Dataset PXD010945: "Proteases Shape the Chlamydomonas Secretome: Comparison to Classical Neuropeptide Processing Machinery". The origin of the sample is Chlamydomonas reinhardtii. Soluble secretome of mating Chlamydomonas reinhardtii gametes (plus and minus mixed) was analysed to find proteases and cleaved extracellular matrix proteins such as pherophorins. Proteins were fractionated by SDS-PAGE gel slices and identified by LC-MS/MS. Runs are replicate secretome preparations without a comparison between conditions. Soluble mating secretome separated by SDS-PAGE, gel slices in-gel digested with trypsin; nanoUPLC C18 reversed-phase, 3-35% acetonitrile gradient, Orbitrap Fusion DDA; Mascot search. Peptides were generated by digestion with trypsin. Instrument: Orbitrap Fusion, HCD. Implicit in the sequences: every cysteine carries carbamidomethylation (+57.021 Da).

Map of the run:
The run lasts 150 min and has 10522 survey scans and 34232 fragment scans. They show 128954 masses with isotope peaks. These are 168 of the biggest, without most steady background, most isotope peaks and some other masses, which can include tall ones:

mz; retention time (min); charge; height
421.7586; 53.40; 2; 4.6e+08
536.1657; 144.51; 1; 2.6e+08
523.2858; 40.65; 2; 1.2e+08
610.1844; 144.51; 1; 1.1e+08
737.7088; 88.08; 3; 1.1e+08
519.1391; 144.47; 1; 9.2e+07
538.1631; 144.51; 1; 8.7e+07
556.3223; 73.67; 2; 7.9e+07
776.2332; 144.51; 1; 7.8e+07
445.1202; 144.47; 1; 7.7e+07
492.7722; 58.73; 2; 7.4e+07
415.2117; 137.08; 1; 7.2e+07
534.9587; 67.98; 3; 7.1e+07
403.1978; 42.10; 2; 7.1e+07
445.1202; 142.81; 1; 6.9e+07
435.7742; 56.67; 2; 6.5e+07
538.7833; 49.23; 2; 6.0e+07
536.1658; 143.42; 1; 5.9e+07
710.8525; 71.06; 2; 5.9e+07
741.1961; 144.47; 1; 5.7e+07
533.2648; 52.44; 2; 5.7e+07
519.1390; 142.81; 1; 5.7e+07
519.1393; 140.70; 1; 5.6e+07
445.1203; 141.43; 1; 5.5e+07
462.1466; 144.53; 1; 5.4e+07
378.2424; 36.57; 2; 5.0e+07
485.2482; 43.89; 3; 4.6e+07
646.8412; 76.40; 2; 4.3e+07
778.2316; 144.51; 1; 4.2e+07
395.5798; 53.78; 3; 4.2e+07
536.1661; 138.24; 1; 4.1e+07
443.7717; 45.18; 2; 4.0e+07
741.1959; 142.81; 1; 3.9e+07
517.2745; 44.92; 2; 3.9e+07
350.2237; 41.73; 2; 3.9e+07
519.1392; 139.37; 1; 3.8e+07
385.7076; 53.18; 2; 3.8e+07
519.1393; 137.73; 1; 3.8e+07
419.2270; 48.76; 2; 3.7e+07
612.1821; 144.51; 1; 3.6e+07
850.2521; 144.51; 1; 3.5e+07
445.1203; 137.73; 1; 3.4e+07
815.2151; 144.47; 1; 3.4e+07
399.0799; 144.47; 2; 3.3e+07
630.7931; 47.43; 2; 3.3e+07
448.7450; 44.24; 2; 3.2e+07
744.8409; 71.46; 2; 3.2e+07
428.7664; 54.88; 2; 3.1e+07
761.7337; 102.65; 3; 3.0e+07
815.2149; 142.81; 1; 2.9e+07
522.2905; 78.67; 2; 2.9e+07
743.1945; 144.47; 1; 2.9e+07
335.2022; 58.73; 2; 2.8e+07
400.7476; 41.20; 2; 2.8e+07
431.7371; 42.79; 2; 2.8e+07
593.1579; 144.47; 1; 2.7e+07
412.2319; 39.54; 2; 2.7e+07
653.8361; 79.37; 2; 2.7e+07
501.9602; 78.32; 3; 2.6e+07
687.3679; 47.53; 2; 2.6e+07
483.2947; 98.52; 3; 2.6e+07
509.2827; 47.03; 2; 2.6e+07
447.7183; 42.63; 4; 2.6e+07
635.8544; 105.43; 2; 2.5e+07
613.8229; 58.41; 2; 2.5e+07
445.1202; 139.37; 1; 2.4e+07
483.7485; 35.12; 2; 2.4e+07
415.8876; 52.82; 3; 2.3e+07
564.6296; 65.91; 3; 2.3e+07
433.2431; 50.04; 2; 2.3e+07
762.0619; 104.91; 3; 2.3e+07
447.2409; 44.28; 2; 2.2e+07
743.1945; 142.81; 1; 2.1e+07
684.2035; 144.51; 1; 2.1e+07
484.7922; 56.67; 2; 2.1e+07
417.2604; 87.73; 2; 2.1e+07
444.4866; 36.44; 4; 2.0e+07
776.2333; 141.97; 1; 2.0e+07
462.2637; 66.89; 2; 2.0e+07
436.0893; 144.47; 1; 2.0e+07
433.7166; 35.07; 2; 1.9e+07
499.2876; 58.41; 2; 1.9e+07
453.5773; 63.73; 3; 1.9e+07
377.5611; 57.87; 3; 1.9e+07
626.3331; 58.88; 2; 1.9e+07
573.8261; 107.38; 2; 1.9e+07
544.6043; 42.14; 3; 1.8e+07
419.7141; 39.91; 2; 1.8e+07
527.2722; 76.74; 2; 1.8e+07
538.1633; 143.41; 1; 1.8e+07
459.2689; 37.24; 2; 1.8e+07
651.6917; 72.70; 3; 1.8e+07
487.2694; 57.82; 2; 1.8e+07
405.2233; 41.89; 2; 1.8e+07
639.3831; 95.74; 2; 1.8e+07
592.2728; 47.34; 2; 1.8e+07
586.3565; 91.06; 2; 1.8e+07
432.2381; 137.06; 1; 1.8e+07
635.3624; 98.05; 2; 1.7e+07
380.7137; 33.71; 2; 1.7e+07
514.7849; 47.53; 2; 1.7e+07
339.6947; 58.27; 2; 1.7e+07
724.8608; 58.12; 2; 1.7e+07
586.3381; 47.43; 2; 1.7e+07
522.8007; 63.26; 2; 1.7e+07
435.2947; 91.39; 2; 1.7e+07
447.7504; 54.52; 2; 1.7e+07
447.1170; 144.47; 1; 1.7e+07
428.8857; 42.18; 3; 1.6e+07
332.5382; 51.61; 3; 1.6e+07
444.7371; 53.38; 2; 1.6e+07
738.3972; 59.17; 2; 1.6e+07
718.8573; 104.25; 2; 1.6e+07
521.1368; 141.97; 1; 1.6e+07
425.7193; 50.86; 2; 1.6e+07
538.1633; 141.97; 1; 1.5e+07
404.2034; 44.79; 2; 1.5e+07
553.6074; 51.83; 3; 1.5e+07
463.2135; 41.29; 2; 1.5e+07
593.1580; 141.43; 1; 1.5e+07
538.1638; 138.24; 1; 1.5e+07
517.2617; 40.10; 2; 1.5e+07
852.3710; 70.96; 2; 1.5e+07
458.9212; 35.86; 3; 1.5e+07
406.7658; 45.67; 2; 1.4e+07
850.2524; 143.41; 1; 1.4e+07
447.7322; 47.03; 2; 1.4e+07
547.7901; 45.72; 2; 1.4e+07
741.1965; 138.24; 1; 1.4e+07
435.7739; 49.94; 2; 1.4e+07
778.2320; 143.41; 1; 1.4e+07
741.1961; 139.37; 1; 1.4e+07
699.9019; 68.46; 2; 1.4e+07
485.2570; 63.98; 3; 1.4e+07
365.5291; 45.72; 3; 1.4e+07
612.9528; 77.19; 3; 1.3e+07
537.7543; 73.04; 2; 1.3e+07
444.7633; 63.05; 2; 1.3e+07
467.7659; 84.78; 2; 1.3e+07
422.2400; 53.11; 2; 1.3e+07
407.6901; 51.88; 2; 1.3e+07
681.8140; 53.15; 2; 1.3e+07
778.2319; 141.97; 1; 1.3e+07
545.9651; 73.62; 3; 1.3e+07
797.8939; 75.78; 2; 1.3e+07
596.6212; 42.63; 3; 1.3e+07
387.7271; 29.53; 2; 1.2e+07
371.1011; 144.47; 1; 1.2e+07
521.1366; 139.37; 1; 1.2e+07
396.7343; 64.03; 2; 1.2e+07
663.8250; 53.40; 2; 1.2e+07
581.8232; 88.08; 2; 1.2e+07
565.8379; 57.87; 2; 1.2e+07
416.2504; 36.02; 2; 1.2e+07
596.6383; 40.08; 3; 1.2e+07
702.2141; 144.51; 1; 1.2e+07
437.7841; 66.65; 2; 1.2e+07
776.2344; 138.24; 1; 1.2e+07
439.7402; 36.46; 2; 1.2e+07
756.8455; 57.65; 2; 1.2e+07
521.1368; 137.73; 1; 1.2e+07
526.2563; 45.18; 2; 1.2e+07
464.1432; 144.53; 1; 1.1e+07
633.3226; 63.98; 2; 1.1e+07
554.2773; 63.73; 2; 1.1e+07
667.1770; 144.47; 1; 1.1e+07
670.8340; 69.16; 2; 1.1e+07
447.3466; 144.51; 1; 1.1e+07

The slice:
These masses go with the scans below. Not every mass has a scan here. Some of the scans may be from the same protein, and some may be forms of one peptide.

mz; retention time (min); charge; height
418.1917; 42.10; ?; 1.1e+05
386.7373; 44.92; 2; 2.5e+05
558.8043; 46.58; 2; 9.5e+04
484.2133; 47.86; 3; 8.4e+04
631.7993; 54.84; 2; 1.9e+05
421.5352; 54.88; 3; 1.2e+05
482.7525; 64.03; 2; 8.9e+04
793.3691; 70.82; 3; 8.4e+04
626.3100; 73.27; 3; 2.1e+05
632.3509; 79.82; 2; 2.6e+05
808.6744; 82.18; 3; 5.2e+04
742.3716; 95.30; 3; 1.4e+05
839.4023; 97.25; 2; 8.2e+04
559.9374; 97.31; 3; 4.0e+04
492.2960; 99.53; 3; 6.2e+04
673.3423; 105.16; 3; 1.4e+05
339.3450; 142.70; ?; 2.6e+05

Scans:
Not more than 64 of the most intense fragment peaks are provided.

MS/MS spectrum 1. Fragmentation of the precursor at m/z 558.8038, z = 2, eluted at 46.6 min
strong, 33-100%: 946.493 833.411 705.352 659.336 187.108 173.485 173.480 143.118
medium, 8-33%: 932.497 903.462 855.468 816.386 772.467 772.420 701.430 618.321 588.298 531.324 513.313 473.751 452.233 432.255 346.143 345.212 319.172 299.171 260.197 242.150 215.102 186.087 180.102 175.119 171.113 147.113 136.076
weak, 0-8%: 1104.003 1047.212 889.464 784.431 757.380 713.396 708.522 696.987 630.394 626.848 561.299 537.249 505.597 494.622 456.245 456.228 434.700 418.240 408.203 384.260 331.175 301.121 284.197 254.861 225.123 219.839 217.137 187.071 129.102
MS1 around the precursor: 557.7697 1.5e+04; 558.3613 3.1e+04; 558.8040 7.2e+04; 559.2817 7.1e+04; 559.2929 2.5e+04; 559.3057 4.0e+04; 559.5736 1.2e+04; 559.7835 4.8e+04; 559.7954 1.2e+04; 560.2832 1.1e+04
Peaks accounted for: 705.352 [y7], 833.411 [y8], 946.493 [y9], 143.118 [a2], 618.321 [y6], 171.113 [b2], 432.255 [y4], 473.751 [y9++], 175.119 [y1], 816.386 [y8-NH3], 319.172 [y3], 561.299 [y5], 284.197 [b3], 408.203 [y8-H2O++]
Leading candidate: AVLQSGELSGR (confidence 99%)
Likely interfering peptide: DVMLADQPTK, 2+, precursor 559.28. Ions: 147.113 [y1], 215.102 [b2], 345.212 [y3], 346.143 [b3], 588.298 [y5], 659.336 [y6], 772.420 [y7], 903.462 [y8]

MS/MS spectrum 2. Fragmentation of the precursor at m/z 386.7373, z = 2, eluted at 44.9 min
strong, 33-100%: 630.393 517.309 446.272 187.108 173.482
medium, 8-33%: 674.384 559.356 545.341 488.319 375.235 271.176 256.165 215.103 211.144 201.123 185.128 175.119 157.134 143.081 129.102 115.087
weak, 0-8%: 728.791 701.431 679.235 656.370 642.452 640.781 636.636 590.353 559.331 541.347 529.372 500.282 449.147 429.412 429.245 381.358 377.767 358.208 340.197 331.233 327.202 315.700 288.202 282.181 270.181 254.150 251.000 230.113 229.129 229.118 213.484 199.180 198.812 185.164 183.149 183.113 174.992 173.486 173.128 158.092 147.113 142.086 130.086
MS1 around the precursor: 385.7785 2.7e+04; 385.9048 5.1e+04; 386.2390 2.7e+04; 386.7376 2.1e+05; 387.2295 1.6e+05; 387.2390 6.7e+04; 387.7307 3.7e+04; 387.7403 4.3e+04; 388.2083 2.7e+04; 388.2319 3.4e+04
Peaks accounted for: 517.309 [y5], 446.272 [y4], 630.393 [y6], 157.134 [internal AL-CO], 175.119 [y1], 115.087 [a2], 375.235 [y3], 256.165 [b3], 185.128 [internal AL], 143.081 [b2], 201.123 [internal SL], 271.176 [y2-NH3], 173.128 [internal SL-CO], 158.092 [y1-NH3], 358.208 [y3-NH3], 701.431 [y7], 288.202 [y2], 429.245 [y4-NH3], 315.700 [y6++], 230.113 [internal AAS], 327.202 [b4], 500.282 [y5-NH3], 183.113 [internal SL-H2O]
Leading candidate: AALAASLR (confidence 50%); else AAIAASLR (confidence 50%)
The sequence fits with Ile and with Leu.

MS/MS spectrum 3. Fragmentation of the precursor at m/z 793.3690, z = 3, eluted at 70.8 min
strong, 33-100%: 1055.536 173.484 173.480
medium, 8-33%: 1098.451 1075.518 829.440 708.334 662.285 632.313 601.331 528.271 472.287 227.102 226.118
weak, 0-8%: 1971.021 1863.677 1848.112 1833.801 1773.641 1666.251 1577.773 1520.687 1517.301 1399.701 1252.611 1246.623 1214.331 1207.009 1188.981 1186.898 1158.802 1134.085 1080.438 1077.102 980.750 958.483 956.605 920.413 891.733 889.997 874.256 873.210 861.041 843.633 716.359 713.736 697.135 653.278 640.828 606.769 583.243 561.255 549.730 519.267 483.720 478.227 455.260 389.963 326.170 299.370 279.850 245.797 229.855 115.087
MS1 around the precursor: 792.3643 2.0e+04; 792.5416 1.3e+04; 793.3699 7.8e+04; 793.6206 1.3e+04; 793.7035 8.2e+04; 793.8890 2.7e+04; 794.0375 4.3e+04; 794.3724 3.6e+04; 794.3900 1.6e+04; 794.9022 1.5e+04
Peaks accounted for: 1055.536 [y9], 528.271 [y9++], 829.440 [y7], 1098.451 [b10], 601.331 [y5], 662.285 [b12++], 632.313 [y11-NH3++], 472.287 [y4], 1080.438 [b10-H2O], 716.359 [y6], 549.730 [b10++], 640.828 [y11++], 455.260 [y4-NH3], 958.483 [y8], 653.278 [b12-H2O++], 920.413 [b9-H2O], 519.267 [y9-H2O++], 326.170 [internal DPL]
Leading candidate: SDPLADHTTCPQPELDEPSIR (confidence 90%)

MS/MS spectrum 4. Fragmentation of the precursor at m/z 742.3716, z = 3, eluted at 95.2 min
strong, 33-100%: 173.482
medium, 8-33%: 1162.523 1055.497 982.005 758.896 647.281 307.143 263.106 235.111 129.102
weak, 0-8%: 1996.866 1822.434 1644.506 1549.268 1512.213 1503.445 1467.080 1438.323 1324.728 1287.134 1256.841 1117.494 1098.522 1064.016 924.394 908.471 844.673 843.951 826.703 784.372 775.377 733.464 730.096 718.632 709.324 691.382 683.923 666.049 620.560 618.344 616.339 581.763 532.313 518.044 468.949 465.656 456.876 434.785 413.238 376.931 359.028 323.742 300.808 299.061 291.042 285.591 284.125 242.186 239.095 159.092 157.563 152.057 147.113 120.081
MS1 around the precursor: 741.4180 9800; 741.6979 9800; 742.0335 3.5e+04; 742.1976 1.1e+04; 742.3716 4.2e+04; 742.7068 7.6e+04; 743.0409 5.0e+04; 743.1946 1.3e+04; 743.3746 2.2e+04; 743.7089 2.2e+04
Peaks accounted for: 263.106 [b2], 982.005 [y16++], 129.102 [y1-H2O], 235.111 [a2], 908.471 [y15++], 120.081 [imm(F)], 147.113 [y1]
Leading candidate: DFFTSFLSREEAFQLIM[Oxidation]K (confidence 55%)

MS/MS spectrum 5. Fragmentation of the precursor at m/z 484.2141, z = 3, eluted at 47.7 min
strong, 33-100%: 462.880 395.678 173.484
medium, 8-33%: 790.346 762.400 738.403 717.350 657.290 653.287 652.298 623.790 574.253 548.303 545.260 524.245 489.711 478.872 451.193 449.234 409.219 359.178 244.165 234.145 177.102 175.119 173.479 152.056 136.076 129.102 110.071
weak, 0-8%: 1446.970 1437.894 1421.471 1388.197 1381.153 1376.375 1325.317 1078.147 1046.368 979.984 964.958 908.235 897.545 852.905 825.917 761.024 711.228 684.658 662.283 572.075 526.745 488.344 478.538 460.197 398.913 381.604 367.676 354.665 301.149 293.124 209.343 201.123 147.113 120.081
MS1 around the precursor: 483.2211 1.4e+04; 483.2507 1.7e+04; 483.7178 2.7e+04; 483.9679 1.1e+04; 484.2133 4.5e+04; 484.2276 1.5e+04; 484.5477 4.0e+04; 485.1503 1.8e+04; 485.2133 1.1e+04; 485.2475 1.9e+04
Peaks accounted for: 462.880 [precursor-CH4SO+++], 395.678 [y6++], 574.253 [y9++], 653.287 [y5], 524.245 [y4], 409.219 [y3], 652.298 [y11++], 175.119 [y1], 790.346 [y6], 110.071 [imm(H)], 451.193 [y7-H2O++], 478.872 [precursor-NH3+++ M+1], 136.076 [imm(Y)], 623.790 [y10++], 478.538 [precursor-NH3+++], 460.197 [y7++]
Leading candidate: M[Oxidation]GVDLEHEDAYR (confidence 99%)

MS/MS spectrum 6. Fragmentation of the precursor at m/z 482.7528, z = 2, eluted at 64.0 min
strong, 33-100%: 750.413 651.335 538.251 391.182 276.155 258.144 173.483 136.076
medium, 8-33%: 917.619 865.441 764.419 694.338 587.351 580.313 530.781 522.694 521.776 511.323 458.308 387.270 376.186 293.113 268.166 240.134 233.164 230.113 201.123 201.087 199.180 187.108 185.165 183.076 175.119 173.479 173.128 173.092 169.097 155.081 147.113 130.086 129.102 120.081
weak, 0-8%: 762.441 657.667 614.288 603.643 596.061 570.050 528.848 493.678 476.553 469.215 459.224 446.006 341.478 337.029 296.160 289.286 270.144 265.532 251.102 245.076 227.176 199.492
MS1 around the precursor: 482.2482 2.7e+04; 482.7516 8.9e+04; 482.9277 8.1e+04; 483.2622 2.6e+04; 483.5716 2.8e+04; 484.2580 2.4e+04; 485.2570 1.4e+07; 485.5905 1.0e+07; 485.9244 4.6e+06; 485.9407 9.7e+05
Peaks accounted for: 538.251 [y4], 651.335 [y5], 276.155 [y2], 391.182 [y3], 258.144 [y2-H2O], 764.419 [y6], 129.102 [y1-H2O], 120.081 [imm(F)], 173.092 [a2], 147.113 [y1], 130.086 [y1-NH3], 201.087 [b2], 183.076 [b2-H2O], 376.186 [internal IFD], 296.160 [b3-H2O]
Leading candidate: EAIIFDEK (confidence 99%)
Likely interfering peptide: VDYEAIVR, 2+, precursor 482.76. Ions: 175.119 [y1], 387.270 [y3], 458.308 [y4], 587.351 [y5], 750.413 [y6], 865.441 [y7]

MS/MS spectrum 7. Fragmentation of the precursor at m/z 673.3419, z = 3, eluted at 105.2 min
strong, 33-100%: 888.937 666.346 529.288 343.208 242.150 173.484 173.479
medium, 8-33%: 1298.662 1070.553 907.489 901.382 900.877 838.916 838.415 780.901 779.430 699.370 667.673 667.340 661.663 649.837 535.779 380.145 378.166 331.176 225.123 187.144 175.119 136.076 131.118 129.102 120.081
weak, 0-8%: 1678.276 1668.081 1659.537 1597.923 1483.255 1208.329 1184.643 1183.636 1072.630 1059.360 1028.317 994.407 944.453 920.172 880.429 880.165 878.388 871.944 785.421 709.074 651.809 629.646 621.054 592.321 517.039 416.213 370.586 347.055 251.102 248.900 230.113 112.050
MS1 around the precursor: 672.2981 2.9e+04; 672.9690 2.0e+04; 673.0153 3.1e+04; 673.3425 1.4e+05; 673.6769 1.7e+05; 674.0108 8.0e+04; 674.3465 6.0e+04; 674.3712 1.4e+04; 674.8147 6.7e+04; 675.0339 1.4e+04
Peaks accounted for: 888.937 [y14++], 343.208 [y3], 242.150 [b2], 666.346 [y5], 529.288 [y4], 136.076 [imm(Y)], 699.370 [y11++], 1070.553 [y8], 225.123 [b2-NH3], 838.916 [b13++ M+1], 380.145 [internal TDY], 1298.662 [y10], 780.901 [y12++], 667.673 [precursor-NH3+++], 907.489 [y7], 779.430 [y6], 649.837 [y10++], 838.415 [b13++], 175.119 [y1], 378.166 [internal DYV], 667.340 [precursor-H2O+++], 535.779 [y8++], 880.429 [y14-NH3++], 1184.643 [y9 M+1], 230.113 [internal QT], 944.453 [y15-NH3++], 592.321 [y9++], 1183.636 [y9]
Leading candidate: LQTDYVDLYQIHWPAR (confidence 99%)

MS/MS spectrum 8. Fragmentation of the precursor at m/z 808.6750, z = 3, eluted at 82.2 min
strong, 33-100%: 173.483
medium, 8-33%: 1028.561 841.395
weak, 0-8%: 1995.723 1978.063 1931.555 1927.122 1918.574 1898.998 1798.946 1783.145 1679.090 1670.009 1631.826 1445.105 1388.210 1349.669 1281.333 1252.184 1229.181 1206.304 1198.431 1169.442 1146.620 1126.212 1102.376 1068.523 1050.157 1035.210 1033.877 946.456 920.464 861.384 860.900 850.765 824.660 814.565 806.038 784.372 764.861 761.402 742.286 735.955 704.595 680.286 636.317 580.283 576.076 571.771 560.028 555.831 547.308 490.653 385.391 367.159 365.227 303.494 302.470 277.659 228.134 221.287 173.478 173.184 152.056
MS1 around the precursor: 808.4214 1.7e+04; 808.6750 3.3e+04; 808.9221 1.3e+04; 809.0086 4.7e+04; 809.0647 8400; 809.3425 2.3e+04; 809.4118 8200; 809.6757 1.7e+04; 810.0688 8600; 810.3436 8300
Peaks accounted for: no assignments
Leading candidate: no peptide assigned

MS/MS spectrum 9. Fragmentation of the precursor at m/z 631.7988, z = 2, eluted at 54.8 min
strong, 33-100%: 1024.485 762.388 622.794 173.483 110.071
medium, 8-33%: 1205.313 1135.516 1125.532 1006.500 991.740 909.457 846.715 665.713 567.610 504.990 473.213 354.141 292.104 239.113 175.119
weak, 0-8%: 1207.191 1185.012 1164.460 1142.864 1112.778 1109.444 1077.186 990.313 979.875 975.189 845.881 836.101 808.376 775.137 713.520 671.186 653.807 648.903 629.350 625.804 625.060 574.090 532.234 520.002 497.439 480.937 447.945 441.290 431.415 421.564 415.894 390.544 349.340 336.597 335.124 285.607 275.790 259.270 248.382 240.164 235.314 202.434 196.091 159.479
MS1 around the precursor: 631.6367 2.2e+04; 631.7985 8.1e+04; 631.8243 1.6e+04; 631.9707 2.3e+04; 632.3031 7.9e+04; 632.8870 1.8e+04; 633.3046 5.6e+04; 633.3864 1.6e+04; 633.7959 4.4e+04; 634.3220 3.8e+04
Peaks accounted for: 622.794 [precursor-H2O++], 110.071 [imm(H)], 1024.485 [y8], 762.388 [y6], 909.457 [y7], 239.113 [b2], 1125.532 [y9], 354.141 [b3], 175.119 [y1]
Leading candidate: HTDFPQFQSR (confidence 99%)

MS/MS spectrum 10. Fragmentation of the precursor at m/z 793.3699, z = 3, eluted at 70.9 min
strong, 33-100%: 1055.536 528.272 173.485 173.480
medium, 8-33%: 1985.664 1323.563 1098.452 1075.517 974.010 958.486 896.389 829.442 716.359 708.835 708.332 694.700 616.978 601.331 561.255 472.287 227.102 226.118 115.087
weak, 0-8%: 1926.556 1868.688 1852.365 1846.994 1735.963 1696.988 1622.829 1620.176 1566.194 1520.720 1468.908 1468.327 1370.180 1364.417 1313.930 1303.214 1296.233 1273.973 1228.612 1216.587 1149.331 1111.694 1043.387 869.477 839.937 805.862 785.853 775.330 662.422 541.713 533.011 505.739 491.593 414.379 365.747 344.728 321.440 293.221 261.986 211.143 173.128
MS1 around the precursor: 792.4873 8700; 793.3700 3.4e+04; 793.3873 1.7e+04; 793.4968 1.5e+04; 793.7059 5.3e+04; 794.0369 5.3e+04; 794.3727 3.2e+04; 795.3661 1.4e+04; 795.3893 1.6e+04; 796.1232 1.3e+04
Same precursor as scan 3 and at about the same time. Shared peaks include that scan's b10, y4, y5, y6, y7, y8, y9 and y9++.
Peaks accounted for: 1055.536 [y9], 528.272 [y9++], 472.287 [y4], 716.359 [y6], 829.442 [y7], 1098.452 [b10], 601.331 [y5], 1323.563 [b12], 958.486 [y8], 775.330 [b14++]
Leading candidate: SDPLADHTTCPQPELDEPSIR (confidence 90%)

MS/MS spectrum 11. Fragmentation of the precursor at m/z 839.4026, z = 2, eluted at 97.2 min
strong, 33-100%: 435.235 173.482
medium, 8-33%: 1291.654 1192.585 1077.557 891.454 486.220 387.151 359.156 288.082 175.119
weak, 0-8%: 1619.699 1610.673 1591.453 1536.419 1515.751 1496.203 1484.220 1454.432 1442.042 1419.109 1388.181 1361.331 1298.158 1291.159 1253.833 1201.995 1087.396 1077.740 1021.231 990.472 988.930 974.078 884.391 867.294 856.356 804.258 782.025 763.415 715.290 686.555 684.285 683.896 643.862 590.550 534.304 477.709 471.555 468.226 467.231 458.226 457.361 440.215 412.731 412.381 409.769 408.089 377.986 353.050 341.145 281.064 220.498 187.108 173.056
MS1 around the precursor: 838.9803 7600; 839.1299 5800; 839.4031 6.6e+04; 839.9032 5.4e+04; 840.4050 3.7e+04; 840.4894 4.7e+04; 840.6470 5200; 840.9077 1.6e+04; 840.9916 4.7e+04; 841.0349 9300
Peaks accounted for: 435.235 [y3], 891.454 [y7], 288.082 [b3], 1192.585 [y10], 387.151 [b4], 359.156 [a4], 1077.557 [y9], 1291.654 [y11], 175.119 [y1], 486.220 [b5], 534.304 [y4], 458.226 [a5], 173.056 [b2]
Leading candidate: GDDVVDSVEEVVPYR (confidence 99%)

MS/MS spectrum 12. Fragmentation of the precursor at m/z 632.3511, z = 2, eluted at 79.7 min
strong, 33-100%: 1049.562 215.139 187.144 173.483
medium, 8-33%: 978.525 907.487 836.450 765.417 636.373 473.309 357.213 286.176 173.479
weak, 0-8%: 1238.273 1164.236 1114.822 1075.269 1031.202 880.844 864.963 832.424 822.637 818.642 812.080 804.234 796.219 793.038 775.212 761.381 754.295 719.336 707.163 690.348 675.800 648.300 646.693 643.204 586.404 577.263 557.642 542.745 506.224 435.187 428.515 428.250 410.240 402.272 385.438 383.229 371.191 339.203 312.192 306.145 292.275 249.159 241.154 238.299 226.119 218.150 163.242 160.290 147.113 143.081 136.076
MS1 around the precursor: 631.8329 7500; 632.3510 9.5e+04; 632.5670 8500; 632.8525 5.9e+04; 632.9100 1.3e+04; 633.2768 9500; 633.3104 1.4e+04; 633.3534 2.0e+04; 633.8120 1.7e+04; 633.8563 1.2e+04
Peaks accounted for: 187.144 [a2], 1049.562 [y11], 215.139 [b2], 907.487 [y9], 286.176 [b3], 836.450 [y8], 978.525 [y10], 636.373 [y6], 765.417 [y7], 357.213 [b4], 473.309 [y5], 402.272 [y4], 136.076 [imm(Y)], 428.250 [b5], 147.113 [y1], 143.081 [internal AA], 410.240 [b5-H2O], 435.187 [internal AAEY], 218.150 [y2], 339.203 [b4-H2O], 306.145 [internal YAA]
Leading candidate: TLAAAAEYAALAK (confidence 99%)

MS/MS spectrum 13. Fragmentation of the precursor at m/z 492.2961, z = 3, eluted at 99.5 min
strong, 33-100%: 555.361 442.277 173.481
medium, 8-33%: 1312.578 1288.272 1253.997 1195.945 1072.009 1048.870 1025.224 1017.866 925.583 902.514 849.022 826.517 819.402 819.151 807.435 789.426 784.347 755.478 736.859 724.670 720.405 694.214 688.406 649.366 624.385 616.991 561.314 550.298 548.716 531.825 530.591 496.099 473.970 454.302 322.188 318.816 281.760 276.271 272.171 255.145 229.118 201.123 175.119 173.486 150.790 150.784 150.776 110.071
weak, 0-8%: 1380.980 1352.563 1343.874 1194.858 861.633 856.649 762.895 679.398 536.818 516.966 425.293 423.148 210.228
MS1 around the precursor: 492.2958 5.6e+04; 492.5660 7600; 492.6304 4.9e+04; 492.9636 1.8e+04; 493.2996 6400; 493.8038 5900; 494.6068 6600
Peaks accounted for: 442.277 [y4], 555.361 [y5], 229.118 [b2], 826.517 [y8], 925.583 [y9], 255.145 [y2-NH3], 789.426 [b8-H2O], 201.123 [a2], 720.405 [b7], 755.478 [y7], 322.188 [internal IAH], 531.825 [y10++], 110.071 [imm(H)], 272.171 [y2], 688.406 [y13++], 550.298 [b5], 807.435 [b8], 175.119 [y1], 902.514 [b9-H2O], 649.366 [b6], 679.398 [y13-H2O++]
Leading candidate: VEIAHVASLIGLPR (confidence 99%)

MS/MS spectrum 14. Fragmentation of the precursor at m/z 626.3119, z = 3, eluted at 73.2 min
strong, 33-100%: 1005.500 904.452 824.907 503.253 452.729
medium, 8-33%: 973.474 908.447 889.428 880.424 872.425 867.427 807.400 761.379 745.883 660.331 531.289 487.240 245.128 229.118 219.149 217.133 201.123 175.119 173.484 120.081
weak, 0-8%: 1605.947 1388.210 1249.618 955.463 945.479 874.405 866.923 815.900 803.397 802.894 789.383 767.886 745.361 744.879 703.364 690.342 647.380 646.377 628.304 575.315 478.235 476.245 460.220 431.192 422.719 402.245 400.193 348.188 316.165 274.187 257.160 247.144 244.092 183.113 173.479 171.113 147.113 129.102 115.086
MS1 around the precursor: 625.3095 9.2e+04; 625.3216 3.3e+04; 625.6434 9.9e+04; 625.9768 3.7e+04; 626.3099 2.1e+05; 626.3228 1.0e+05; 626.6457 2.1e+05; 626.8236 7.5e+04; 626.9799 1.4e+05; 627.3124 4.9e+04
Peaks accounted for: 503.253 [y8++], 824.907 [y13++], 904.452 [y7], 1005.500 [y8], 452.729 [y7++], 889.428 [y14++], 201.123 [a2], 217.133 [internal PF-CO], 229.118 [b2], 660.331 [y5], 807.400 [y6], 973.474 [b8], 531.289 [y4], 245.128 [internal PF], 175.119 [y1], 120.081 [imm(F)], 880.424 [y14-H2O++], 872.425 [b7], 487.240 [b8++], 945.479 [a8], 1249.618 [y10], 955.463 [b8-H2O], 703.364 [y11++], 767.886 [y12++], 402.245 [y3], 628.304 [b5], 815.900 [y13-H2O++], 400.193 [internal NER], 244.092 [internal EN], 789.383 [y6-H2O], 478.235 [b8-H2O++], 257.160 [y2-NH3], 274.187 [y2]
Leading candidate: VENERPFTPFEEQVR (confidence 99%)
Likely interfering peptide: FVPFADVQSNK, 2+, precursor 626.32. Ions: 147.113 [y1], 247.144 [b2], 348.188 [y3], 476.245 [y4], 575.315 [y5], 690.342 [y6], 761.379 [y7], 908.447 [y8]

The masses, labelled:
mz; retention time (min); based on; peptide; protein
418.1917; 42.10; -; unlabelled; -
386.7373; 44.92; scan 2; AALAASLR (I or L uncertain); NADP-dependent oxidoreductase domain-containing protein (A0A2K3CNV0)
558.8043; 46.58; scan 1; AVLQSGELSGR; Protein farnesyltransferase/geranylgeranyltransferase type-1 subunit alpha (A0A2K3E5T8)
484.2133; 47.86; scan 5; M[Oxidation]GVDLEHEDAYR; Methyltransferase domain-containing protein (A8JBY3)
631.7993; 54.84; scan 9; HTDFPQFQSR; NADP-dependent oxidoreductase domain-containing protein (A0A2K3CNV0)
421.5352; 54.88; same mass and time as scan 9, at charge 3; HTDFPQFQSR; NADP-dependent oxidoreductase domain-containing protein (A0A2K3CNV0)
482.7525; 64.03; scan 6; EAIIFDEK; Protein farnesyltransferase/geranylgeranyltransferase type-1 subunit alpha (A0A2K3E5T8)
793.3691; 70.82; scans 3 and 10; SDPLADHTTCPQPELDEPSIR; NADP-dependent oxidoreductase domain-containing protein (A0A2K3CNV0)
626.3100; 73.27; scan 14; VENERPFTPFEEQVR; NADP-dependent oxidoreductase domain-containing protein (A0A2K3CNV0)
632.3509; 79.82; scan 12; TLAAAAEYAALAK; NADP-dependent oxidoreductase domain-containing protein (A0A2K3CNV0)
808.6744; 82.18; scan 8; unlabelled; -
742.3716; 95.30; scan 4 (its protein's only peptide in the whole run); DFFTSFLSREEAFQLIM[Oxidation]K (uncertain); VASt domain-containing protein (A0A2K3CTR2), if the peptide is right (rests on one peptide)
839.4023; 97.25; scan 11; GDDVVDSVEEVVPYR; Methyltransferase domain-containing protein (A8JBY3)
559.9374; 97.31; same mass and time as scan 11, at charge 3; GDDVVDSVEEVVPYR; Methyltransferase domain-containing protein (A8JBY3)
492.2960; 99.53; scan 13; VEIAHVASLIGLPR; Uncharacterized protein (A8I274)
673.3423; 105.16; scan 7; LQTDYVDLYQIHWPAR; NADP-dependent oxidoreductase domain-containing protein (A0A2K3CNV0)
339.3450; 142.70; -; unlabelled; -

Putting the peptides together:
- Scans 1 and 6: 2 peptides of Protein farnesyltransferase/geranylgeranyltransferase type-1 subunit alpha (CHLRE_01g016950v5, A0A2K3E5T8). These scans cover residues 54-64 and 143-150 of its 375 residues.
- Scans 2, 3, 7, 9, 10, 12 and 14: 6 peptides of NADP-dependent oxidoreductase domain-containing protein (CHLRE_17g699900v5, A0A2K3CNV0). These scans cover residues 108-136, 138-153, 165-179, 274-283 and 289-301 of its 367 residues.
- Scans 5 and 11: 2 peptides of Methyltransferase domain-containing protein (CHLRE_11g467740v5, A8JBY3). These scans cover residues 292-306 and 333-344 of its 352 residues.